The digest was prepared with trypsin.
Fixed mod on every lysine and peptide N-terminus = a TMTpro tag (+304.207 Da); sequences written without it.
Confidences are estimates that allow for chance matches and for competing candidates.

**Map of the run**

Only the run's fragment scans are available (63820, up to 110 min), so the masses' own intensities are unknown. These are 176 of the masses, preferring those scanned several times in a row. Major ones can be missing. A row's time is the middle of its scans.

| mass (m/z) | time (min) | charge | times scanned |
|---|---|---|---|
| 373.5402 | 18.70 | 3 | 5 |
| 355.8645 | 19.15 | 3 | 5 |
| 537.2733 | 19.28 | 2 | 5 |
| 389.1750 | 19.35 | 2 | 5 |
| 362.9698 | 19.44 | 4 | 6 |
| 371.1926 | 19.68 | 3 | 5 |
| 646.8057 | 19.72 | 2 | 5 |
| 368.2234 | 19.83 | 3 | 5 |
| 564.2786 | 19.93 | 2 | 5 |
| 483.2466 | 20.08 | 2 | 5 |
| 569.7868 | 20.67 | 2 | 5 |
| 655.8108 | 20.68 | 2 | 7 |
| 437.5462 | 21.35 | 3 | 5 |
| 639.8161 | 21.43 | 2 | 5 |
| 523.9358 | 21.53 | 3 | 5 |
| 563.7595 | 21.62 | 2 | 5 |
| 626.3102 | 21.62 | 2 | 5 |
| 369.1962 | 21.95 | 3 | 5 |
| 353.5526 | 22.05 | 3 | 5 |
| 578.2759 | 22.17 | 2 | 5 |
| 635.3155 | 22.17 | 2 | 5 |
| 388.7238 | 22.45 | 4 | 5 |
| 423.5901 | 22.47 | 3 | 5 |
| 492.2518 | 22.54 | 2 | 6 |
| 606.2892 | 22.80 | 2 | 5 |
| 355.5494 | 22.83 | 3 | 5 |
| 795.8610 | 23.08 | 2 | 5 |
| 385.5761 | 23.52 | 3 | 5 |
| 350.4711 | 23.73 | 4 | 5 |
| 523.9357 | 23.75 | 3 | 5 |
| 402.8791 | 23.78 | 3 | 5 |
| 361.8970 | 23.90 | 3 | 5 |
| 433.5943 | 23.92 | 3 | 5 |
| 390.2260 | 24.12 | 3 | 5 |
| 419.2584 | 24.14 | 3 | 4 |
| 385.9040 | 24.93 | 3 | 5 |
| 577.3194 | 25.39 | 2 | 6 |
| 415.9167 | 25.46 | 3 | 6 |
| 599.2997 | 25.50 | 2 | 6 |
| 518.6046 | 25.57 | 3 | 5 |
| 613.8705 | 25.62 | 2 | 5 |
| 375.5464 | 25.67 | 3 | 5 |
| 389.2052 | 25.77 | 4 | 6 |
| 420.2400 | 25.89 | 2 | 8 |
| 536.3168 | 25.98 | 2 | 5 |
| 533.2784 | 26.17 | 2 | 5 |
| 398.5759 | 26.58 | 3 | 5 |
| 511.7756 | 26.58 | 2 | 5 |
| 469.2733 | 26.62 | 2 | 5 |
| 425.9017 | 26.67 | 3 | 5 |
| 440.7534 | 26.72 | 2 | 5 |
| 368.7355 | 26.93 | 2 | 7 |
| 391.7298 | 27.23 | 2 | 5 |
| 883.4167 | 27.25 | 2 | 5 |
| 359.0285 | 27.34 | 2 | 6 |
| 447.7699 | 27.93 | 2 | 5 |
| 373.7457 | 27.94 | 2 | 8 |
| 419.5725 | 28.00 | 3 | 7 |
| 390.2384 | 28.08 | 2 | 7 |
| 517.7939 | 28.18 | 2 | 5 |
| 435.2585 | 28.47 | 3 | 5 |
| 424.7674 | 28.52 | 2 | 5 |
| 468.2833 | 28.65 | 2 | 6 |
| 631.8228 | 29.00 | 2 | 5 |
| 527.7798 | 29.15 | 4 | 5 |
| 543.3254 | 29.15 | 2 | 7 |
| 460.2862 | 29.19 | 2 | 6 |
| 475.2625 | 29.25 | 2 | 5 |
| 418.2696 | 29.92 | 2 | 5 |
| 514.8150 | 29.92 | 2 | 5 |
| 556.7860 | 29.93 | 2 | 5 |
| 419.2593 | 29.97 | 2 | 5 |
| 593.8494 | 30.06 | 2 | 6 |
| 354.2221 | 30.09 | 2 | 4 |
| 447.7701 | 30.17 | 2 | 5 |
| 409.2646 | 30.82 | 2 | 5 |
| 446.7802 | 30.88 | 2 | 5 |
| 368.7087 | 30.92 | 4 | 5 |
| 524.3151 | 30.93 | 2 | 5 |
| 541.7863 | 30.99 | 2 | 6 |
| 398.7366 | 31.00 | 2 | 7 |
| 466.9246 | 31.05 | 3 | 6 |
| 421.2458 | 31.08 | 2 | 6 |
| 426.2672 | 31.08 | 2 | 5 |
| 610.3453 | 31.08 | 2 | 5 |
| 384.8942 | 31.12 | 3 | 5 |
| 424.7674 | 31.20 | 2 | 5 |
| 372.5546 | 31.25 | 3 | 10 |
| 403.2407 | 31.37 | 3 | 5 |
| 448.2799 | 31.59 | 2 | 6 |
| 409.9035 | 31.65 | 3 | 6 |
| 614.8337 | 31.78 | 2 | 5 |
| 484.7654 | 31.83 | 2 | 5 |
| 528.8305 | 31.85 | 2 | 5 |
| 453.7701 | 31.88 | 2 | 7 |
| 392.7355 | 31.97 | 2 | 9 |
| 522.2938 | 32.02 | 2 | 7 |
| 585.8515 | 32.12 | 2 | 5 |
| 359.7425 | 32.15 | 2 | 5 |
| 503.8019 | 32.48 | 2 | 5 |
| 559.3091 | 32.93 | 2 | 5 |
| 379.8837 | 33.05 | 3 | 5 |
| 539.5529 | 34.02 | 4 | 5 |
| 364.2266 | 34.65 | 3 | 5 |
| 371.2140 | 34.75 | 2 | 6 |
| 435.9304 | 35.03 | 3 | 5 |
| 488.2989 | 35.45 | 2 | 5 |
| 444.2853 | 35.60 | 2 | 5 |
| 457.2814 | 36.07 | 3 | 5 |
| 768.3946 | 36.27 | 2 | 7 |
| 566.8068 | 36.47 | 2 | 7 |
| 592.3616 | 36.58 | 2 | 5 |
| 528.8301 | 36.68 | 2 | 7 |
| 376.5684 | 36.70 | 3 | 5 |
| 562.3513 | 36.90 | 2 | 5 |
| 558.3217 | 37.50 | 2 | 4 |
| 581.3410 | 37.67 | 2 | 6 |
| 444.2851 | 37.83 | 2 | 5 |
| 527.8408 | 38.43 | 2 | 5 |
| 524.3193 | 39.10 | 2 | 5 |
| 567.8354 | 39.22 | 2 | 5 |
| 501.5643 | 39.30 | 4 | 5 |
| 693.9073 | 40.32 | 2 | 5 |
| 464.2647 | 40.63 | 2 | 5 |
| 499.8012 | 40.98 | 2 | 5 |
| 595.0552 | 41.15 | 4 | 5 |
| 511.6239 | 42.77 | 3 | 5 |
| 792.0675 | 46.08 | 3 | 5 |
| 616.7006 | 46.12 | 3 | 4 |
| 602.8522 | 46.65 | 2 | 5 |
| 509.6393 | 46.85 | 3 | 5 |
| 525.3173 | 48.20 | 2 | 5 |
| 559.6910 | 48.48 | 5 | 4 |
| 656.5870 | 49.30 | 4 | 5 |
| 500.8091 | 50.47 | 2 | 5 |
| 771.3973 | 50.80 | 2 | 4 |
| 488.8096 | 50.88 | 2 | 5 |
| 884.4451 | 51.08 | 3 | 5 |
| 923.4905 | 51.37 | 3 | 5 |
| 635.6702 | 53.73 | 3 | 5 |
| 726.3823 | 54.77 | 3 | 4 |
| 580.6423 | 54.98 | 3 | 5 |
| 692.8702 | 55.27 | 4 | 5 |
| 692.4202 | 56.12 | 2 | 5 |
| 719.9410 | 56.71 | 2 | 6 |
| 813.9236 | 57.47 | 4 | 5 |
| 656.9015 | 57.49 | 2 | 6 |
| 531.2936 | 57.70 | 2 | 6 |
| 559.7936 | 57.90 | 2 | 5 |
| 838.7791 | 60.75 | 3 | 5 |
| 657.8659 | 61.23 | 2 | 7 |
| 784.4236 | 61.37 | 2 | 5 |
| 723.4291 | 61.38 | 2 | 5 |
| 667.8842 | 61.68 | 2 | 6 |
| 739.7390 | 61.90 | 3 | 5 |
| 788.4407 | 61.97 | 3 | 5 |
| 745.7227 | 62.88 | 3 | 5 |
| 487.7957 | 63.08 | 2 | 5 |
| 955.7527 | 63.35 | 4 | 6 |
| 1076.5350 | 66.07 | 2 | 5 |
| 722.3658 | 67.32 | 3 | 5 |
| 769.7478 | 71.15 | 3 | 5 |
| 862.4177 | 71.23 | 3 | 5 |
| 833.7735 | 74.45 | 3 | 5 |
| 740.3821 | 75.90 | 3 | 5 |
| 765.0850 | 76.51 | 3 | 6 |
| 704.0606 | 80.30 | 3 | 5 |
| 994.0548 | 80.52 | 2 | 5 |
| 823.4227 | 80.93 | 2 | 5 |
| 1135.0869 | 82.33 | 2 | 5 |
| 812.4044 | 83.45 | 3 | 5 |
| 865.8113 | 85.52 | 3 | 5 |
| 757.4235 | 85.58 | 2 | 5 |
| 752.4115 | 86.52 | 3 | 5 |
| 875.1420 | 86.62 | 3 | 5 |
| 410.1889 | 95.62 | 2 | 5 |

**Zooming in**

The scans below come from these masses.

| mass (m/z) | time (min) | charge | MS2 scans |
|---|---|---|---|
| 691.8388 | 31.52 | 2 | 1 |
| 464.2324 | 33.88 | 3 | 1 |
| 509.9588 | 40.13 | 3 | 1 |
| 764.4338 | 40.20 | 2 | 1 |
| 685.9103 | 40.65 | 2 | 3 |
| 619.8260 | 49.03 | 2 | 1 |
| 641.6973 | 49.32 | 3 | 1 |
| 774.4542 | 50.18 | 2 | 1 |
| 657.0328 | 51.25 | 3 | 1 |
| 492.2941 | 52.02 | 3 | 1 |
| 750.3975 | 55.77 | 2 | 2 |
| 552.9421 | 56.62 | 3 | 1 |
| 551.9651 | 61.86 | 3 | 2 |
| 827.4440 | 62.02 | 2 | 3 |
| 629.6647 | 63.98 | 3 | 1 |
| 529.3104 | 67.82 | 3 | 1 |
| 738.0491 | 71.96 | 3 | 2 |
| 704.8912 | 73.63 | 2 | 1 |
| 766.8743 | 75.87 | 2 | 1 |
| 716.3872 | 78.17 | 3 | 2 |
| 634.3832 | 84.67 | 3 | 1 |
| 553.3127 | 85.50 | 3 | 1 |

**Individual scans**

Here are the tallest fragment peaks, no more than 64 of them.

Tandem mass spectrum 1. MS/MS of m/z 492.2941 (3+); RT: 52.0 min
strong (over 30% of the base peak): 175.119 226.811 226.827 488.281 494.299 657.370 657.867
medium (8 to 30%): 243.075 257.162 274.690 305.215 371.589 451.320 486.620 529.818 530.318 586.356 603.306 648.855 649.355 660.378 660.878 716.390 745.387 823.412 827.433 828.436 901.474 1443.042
Annotated peaks:
488.28  y4
175.12  y1
494.30  b6++
603.31  y5
827.43  y7-NH3
486.62  precursor-NH3+++
529.82  b7++
305.22  tag ion
901.47  y8
586.36  b8++
716.39  y6
Interpretation: IRGQIDALER - secure

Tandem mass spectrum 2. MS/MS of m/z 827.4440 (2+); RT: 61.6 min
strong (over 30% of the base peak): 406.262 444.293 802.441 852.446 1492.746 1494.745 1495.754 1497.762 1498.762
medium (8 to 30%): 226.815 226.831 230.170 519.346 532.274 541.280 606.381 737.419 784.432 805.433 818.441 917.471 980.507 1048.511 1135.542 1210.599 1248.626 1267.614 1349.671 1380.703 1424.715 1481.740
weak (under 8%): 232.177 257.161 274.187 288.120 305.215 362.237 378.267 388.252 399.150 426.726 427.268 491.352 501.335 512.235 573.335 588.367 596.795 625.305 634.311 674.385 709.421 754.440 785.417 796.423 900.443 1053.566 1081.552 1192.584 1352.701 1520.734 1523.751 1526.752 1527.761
Annotated peaks:
802.44  y7
444.29  y4
852.45  b5
406.26  b1
1135.54  y10
1248.63  y11
519.35  b2
818.44  precursor-H2O++
980.51  b6
1267.61  b9
1048.51  y9
606.38  b3
1210.60  b8
917.47  y8
737.42  b4
784.43  y7-H2O
1380.70  b10
305.22  tag ion
257.16  y2-NH3
674.39  y6
785.42  y7-NH3
1081.55  b7
573.34  y5
288.12  int. TEG
491.35  a2
378.27  a1
1352.70  a10
501.34  b2-H2O
1192.58  b8-H2O
900.44  y8-NH3
427.27  y4-NH3
588.37  b3-H2O
274.19  y2
709.42  a4
Interpretation: TISMDQTEGLVR - secure

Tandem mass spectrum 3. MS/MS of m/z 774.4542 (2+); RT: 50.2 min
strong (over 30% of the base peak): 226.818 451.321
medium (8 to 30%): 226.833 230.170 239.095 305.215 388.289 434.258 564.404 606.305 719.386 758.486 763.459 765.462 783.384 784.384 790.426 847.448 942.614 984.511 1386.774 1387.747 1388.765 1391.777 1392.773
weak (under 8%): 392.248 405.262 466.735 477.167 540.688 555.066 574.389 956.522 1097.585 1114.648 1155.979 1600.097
Annotated peaks:
451.32  y1
564.40  y2
606.31  b3
984.51  b7
305.22  tag ion
847.45  b6
758.49  y4
434.26  b1
942.61  y6
790.43  b5
719.39  b4
1114.65  y8
1097.59  b8
Interpretation: EGDIAGHLK - secure

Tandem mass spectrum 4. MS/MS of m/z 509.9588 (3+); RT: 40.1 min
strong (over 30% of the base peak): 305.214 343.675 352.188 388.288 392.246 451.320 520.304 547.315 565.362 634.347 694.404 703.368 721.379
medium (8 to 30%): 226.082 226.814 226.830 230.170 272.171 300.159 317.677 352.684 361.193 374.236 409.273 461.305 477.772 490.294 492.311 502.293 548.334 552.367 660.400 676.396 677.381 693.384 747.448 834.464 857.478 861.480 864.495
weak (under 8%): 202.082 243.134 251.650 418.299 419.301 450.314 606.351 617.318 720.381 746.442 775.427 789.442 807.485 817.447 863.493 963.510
Annotated peaks:
520.30  b2
721.38  b4
451.32  y1
565.36  y2
634.35  b3
694.40  y3
703.37  b4-H2O
305.21  tag ion
392.25  b1
693.38  a4
676.40  y3-H2O
677.38  y3-NH3
548.33  y2-NH3
502.29  b2-H2O
492.31  a2
834.46  b5
807.49  y4
617.32  b3-NH3
606.35  a3
243.13  int. LE
202.08  int. NS
963.51  b6
Interpretation: SQNSLENK - secure

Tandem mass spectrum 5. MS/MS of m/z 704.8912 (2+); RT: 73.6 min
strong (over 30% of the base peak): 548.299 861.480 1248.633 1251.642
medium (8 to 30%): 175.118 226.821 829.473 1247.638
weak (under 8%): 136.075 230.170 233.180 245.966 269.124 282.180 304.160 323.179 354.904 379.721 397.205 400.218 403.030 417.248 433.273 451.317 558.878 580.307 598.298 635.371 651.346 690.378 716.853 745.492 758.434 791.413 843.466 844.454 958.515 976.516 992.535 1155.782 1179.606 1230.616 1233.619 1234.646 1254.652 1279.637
Annotated peaks:
861.48  y7
548.30  b2
175.12  y1
829.47  b5
433.27  b1
992.54  b6
282.18  int. PLA
136.08  Imm-Y
758.43  b4
976.52  y8
843.47  y7-H2O
417.25  y3
651.35  y5
580.31  y4
397.21  int. DPLA
400.22  y3-NH3
844.45  y7-NH3
304.16  y2
Interpretation: QDPLAYLER - secure

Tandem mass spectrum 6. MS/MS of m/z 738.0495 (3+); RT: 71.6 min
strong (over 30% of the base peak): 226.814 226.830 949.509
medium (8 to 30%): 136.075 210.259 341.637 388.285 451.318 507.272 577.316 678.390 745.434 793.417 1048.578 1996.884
Annotated peaks: no assignments
Interpretation: unassigned

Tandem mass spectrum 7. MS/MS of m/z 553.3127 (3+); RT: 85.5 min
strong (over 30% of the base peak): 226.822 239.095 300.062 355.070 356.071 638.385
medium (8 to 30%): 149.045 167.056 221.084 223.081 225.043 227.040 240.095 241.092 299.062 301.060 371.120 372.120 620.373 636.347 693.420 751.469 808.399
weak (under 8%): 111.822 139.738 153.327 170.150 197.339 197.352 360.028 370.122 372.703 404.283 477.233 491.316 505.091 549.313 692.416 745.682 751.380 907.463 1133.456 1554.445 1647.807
Annotated peaks:
638.39  b3
808.40  y7
751.47  b4
636.35  y5
620.37  b3-H2O
491.32  b2
907.46  y8
404.28  b1
751.38  y6
549.31  y4
Interpretation: VSFIVGDSLNFR - secure

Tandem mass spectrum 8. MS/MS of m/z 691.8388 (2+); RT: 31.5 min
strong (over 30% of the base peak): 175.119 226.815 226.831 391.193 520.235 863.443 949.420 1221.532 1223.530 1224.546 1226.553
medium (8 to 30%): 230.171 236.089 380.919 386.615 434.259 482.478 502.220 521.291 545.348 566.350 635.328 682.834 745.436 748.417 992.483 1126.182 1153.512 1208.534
Annotated peaks:
520.24  y4
175.12  y1
949.42  y8
863.44  b5
391.19  y3
635.33  b3
434.26  b1
748.42  b4
992.48  b6
682.83  precursor-H2O++
502.22  y4-H2O
521.29  b2
Interpretation: ESNLDESER - secure

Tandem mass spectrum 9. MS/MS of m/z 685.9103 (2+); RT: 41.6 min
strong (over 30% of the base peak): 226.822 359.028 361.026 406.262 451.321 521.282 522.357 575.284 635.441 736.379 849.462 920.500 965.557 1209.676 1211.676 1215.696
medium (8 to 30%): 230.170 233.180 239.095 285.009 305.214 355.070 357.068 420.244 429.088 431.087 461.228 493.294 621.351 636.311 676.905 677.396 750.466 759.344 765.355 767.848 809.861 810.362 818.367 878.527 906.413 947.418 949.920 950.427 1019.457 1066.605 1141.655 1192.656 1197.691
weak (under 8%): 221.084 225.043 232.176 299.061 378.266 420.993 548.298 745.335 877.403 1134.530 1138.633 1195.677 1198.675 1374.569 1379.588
Annotated peaks:
736.38  b4
522.36  y2
451.32  y1
635.44  y3
849.46  b5
920.50  b6
406.26  b1
965.56  y6
750.47  y4
305.21  tag ion
676.91  precursor-H2O++
493.29  b2
677.40  precursor-NH3++
621.35  b3
878.53  y5
378.27  a1
Interpretation: TSQDIAK - secure
Probably co-isolated: DQNEDIDREDFAQR (3+), giving y4 521.28, b2 548.30, y5 636.31, y6 765.36, b5 906.41, b7 1134.53

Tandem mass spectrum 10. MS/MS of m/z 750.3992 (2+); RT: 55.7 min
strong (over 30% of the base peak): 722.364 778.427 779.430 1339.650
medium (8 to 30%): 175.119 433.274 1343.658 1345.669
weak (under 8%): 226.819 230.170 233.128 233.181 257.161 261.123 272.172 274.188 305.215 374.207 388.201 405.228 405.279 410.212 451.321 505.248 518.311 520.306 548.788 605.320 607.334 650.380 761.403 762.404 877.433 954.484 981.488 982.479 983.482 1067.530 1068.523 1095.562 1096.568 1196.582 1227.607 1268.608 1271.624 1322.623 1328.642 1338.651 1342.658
Annotated peaks:
778.43  y6
722.36  b4
175.12  y1
433.27  b1
982.48  b6
374.21  int. PYI
505.25  int. PYIM
305.22  tag ion
761.40  y6-NH3
388.20  y3-NH3
405.23  y3
257.16  y2-NH3
405.28  a1
520.31  b2
607.33  b3
1095.56  b7
274.19  y2
954.48  a6
518.31  y4
Interpretation: QSSDPYIMVR - secure

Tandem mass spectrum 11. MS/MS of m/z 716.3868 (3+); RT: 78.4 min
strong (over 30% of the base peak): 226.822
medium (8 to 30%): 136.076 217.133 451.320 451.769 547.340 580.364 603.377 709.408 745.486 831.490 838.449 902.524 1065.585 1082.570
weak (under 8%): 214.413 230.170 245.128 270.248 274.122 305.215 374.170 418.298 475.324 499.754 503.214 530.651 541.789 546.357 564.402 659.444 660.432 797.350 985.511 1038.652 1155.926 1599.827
Annotated peaks:
902.52  b6
451.32  y1
831.49  b5
136.08  Imm-Y
838.45  y4
1065.59  b7
217.13  int. PF-CO
580.36  y2
709.41  y3
1082.57  y6
546.36  b2
374.17  int. PFE
245.13  int. PF
541.79  y6++
985.51  y5
503.21  int. PFEE
305.22  tag ion
418.30  b1
659.44  b3
Interpretation: IQIGN[+0.9840]AYPFEEEK - probable; or IQ[+0.9840]IGNAYPFEEEK - outside chance
Positional isomers that this scan does not fully resolve.

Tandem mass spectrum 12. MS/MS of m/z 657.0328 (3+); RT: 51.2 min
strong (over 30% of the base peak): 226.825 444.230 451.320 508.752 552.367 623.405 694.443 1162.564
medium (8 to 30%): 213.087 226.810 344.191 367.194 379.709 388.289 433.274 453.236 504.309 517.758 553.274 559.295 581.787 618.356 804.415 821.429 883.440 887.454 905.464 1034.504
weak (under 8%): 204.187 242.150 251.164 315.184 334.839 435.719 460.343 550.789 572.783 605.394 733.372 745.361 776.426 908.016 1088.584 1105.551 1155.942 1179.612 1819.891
Annotated peaks:
623.41  y3
451.32  y1
552.37  y2
1162.56  b9
694.44  y4
804.42  b5
618.36  b3
905.46  b6
887.45  b6-H2O
504.31  b2
433.27  b1
1034.50  b7
605.39  y3-H2O
733.37  b4
242.15  int. AGL
776.43  a5
1105.55  b8
Interpretation: QANS[+27.9949]ATEAGLAATK - probable

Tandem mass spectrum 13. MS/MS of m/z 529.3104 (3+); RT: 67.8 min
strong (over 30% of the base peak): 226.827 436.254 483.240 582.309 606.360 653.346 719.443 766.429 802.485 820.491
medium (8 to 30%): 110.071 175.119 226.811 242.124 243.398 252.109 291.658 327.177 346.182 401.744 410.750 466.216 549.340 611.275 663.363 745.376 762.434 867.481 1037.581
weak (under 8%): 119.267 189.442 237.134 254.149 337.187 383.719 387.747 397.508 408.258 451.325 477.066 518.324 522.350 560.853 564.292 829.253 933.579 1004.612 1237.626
Annotated peaks:
653.35  y6
606.36  b3
483.24  y4
820.49  b5
582.31  y5
719.44  b4
436.25  b1
802.49  b5-H2O
766.43  y7
549.34  b2
346.18  y3
867.48  y8
242.12  y4++
175.12  y1
110.07  Imm-H
327.18  y6++
1037.58  y10
466.22  y4-NH3
291.66  y5++
252.11  int. HN
933.58  b6
408.26  a1
1004.61  b7
383.72  y7++
237.13  int. VH
Interpretation: MIGLTIAVHNGR - secure

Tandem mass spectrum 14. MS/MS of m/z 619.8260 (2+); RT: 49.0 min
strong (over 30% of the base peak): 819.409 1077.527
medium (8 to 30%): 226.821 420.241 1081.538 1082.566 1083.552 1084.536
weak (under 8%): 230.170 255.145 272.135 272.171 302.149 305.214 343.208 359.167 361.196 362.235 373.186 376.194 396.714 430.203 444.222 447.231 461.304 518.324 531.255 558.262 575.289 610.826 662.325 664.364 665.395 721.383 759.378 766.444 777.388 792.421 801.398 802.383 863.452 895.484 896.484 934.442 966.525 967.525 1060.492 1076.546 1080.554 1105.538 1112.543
Annotated peaks:
819.41  y9
420.24  b1
802.38  y9-NH3
721.38  b4
792.42  b5
801.40  y9-H2O
863.45  b6
373.19  int. PFGA
575.29  y7
664.36  b3
444.22  int. PFGAA
359.17  y4-NH3
305.21  tag ion
610.83  precursor-H2O++
376.19  y4
447.23  y5
272.14  y3-NH3
558.26  y7-NH3
531.26  int. PFGAAS
430.20  y5-NH3
302.15  int. PFG
Interpretation: DPFGAASGGR - secure
Probably co-isolated: GVGFTEAPR (2+), giving y2 272.17, y3 343.21, b2 461.30, b3 518.32, b4 665.40, b5 766.44, y7 777.39, b6 895.48, b7 966.53

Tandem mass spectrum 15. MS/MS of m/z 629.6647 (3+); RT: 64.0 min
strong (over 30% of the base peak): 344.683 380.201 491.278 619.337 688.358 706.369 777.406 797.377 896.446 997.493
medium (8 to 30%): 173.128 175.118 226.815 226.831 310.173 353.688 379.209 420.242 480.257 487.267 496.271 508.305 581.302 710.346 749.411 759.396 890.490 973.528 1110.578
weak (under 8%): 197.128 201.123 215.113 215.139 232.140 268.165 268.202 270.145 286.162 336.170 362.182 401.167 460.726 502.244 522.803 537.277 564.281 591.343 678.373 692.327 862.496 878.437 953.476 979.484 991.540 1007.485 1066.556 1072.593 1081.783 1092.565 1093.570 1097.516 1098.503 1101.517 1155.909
Annotated peaks:
797.38  y7
777.41  b5
688.36  b4-H2O
706.37  b4
997.49  y9
619.34  b3
896.45  y8
491.28  b2
581.30  y5
420.24  b1
710.35  y6
759.40  b5-H2O
973.53  b7-H2O
890.49  b6
379.21  y3
480.26  y4
173.13  int. TV-CO
1110.58  y10
749.41  a5
175.12  y1
197.13  int. LT-H2O
362.18  y3-NH3
979.48  y9-H2O
215.14  int. LT
862.50  a6
878.44  y8-H2O
232.14  y2
201.12  int. TV
215.11  y2-NH3
678.37  a4
564.28  y5-NH3
1092.57  y10-H2O
591.34  a3
1072.59  b8-H2O
991.54  b7
Interpretation: DAQSALTVSETTFGR - secure

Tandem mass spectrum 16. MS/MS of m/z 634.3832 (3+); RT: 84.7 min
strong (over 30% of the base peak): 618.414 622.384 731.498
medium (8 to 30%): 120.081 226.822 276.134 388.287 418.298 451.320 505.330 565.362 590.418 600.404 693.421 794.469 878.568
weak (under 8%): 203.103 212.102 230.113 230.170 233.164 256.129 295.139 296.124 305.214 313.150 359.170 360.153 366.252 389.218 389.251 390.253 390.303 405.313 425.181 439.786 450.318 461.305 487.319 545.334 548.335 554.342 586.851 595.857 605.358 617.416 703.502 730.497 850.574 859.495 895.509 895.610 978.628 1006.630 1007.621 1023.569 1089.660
Annotated peaks:
731.50  b4
618.41  b3
622.38  y3
878.57  b5
120.08  Imm-F
693.42  y4
505.33  b2
451.32  y1
276.13  int. FQ
565.36  y2
794.47  y5
418.30  b1
590.42  a3
600.40  b3-H2O
305.21  tag ion
895.51  y6
1006.63  b6
605.36  y3-NH3
703.50  a4
212.10  int. QT-H2O
487.32  b2-H2O
850.57  a5
548.34  y2-NH3
390.30  a1
389.22  int. IFQ
230.11  int. QT
1089.66  b7-H2O
203.10  int. TT
1023.57  y7
978.63  a6
Interpretation: LSIIFQTTAGNK - secure

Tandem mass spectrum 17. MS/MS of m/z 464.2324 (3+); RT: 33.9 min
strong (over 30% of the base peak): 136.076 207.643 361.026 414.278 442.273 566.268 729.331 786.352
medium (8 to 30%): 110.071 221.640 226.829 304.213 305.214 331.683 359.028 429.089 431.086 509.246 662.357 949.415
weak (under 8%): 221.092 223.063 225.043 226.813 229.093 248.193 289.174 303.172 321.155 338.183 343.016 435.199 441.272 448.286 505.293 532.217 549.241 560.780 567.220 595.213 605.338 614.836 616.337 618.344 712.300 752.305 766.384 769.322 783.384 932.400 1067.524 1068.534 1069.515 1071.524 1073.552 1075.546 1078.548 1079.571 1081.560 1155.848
Annotated peaks:
136.08  Imm-Y
442.27  b1
786.35  y7
566.27  y5
414.28  a1
729.33  y6
221.64  b1++
331.68  b3++
305.21  tag ion
949.42  y8
110.07  Imm-H
509.25  y4
662.36  b3
321.16  y2-NH3
303.17  b2++
769.32  y7-NH3
549.24  y5-NH3
221.09  int. YG
435.20  y3-NH3
229.09  int. GGN
338.18  y2
605.34  b2
712.30  y6-NH3
Interpretation: HYGYGGNYR - secure

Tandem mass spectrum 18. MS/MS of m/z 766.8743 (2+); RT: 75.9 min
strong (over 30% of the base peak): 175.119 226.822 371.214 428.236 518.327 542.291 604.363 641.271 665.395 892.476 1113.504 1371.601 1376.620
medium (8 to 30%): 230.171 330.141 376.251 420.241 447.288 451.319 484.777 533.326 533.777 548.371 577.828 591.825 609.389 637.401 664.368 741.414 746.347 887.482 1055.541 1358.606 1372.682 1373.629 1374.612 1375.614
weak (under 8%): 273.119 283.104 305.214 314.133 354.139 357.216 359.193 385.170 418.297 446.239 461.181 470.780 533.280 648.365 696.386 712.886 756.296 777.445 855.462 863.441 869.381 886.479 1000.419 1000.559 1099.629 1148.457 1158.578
Annotated peaks:
641.27  y5
1113.50  y9
892.48  b5
175.12  y1
420.24  b1
664.37  b3
330.14  y3-NH3
1055.54  b6
533.33  b2
305.21  tag ion
777.45  b4
1000.42  y8
756.30  y6
461.18  y4-NH3
869.38  y7
273.12  y2-NH3
Interpretation: DLMLDYMGDR - secure

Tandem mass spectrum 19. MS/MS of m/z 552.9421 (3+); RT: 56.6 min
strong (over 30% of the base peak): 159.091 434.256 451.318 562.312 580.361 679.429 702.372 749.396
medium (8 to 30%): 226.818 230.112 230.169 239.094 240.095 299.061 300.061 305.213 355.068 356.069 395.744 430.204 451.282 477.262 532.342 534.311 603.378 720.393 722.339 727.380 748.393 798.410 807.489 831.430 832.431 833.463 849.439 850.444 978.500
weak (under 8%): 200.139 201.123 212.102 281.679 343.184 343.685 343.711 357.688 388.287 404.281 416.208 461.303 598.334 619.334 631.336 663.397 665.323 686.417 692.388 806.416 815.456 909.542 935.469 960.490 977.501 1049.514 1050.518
Annotated peaks:
798.41  y6
722.34  b5
305.21  tag ion
430.20  b6++
727.38  y5
477.26  b2
598.33  y4
665.32  b4
1049.51  y9
935.47  y7
Interpretation: GDMGGHAEYFLR - probable
Probably co-isolated: EQWTQVEK (3+), giving y1 451.32, b2 562.31, y2 580.36, y3 679.43, b3 748.39, y4 807.49, b4 849.44, b5 977.50

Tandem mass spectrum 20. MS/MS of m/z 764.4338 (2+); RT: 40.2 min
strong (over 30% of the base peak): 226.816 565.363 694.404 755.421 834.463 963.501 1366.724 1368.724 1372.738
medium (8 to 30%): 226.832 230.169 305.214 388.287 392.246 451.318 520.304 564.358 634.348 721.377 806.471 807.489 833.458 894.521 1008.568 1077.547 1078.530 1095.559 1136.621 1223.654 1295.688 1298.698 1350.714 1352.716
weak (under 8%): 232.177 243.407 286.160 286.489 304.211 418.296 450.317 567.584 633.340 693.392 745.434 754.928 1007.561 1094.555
The same neutral mass as scan 4, in a different charge state and at about the same time. Shared peaks include that scan's b3, b4, b5, b6, y1, y2, y3 and y4.
Annotated peaks:
963.50  b6
694.40  y3
755.42  precursor-H2O++
565.36  y2
834.46  b5
634.35  b3
721.38  b4
1077.55  b7
451.32  y1
305.21  tag ion
807.49  y4
1008.57  y6
894.52  y5
392.25  b1
520.30  b2
806.47  a5
1136.62  y7
Interpretation: SQNSLENK - secure

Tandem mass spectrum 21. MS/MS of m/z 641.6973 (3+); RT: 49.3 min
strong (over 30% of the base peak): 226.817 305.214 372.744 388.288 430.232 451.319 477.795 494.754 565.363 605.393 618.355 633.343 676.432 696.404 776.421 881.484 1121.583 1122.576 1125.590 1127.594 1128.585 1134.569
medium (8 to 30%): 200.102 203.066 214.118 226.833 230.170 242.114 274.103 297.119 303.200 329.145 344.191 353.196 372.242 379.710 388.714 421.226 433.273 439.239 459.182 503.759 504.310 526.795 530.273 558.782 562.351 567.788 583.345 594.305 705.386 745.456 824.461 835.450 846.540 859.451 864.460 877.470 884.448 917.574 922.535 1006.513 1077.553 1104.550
Relative to scan 12, this peptide measures about 46.01 Da lighter. Shared peaks include scan 12's b1, b2, b3 and y1.
Annotated peaks:
451.32  y1
676.43  y4
605.39  y3
776.42  b5
1134.57  b9
305.21  tag ion
618.36  b3
705.39  b4
504.31  b2
303.20  y3++
877.47  b6
846.54  y6
433.27  b1
1006.51  b7
859.45  b6-H2O
1077.55  b8
917.57  y7
Interpretation: QANSATEAGLAAT[-18.0106]K - probable

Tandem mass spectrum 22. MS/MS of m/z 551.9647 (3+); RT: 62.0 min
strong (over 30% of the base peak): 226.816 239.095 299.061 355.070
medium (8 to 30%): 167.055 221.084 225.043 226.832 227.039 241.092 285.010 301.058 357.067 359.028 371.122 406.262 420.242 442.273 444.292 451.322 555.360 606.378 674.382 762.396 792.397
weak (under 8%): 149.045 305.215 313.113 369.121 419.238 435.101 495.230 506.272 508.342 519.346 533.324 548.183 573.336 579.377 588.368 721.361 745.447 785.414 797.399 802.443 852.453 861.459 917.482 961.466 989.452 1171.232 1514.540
The same neutral mass as scan 2, at another charge and at about the same time. Shared peaks include scan 2's b1, b2, b3, b5, y4, y5, y6 and y7.
Annotated peaks:
606.38  b3
674.38  y6
444.29  y4
406.26  b1
519.35  b2
573.34  y5
588.37  b3-H2O
802.44  y7
305.22  tag ion
785.41  y7-NH3
852.45  b5
Interpretation: TISMDQTEGLVR - probable

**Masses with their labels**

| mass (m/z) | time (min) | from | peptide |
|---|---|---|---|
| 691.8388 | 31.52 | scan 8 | ESNLDESER |
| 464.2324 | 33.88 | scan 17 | HYGYGGNYR |
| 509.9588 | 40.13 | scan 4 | SQNSLENK |
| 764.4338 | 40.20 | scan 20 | SQNSLENK |
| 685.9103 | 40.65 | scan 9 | TSQDIAK |
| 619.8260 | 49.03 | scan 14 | DPFGAASGGR |
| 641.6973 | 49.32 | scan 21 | QANSATEAGLAAT[-18.0106]K |
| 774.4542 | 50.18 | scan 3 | EGDIAGHLK |
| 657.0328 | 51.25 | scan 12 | QANS[+27.9949]ATEAGLAATK |
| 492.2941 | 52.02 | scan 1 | IRGQIDALER |
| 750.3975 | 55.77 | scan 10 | QSSDPYIMVR |
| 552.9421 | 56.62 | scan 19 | GDMGGHAEYFLR |
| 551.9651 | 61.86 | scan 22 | TISMDQTEGLVR |
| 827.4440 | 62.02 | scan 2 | TISMDQTEGLVR |
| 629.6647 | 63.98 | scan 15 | DAQSALTVSETTFGR |
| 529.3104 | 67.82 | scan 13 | MIGLTIAVHNGR |
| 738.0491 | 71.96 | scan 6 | unknown |
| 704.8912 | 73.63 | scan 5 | QDPLAYLER |
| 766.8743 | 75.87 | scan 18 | DLMLDYMGDR |
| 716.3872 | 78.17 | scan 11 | IQIGN[+0.9840]AYPFEEEK (site uncertain) |
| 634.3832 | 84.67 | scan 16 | LSIIFQTTAGNK |
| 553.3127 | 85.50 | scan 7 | VSFIVGDSLNFR |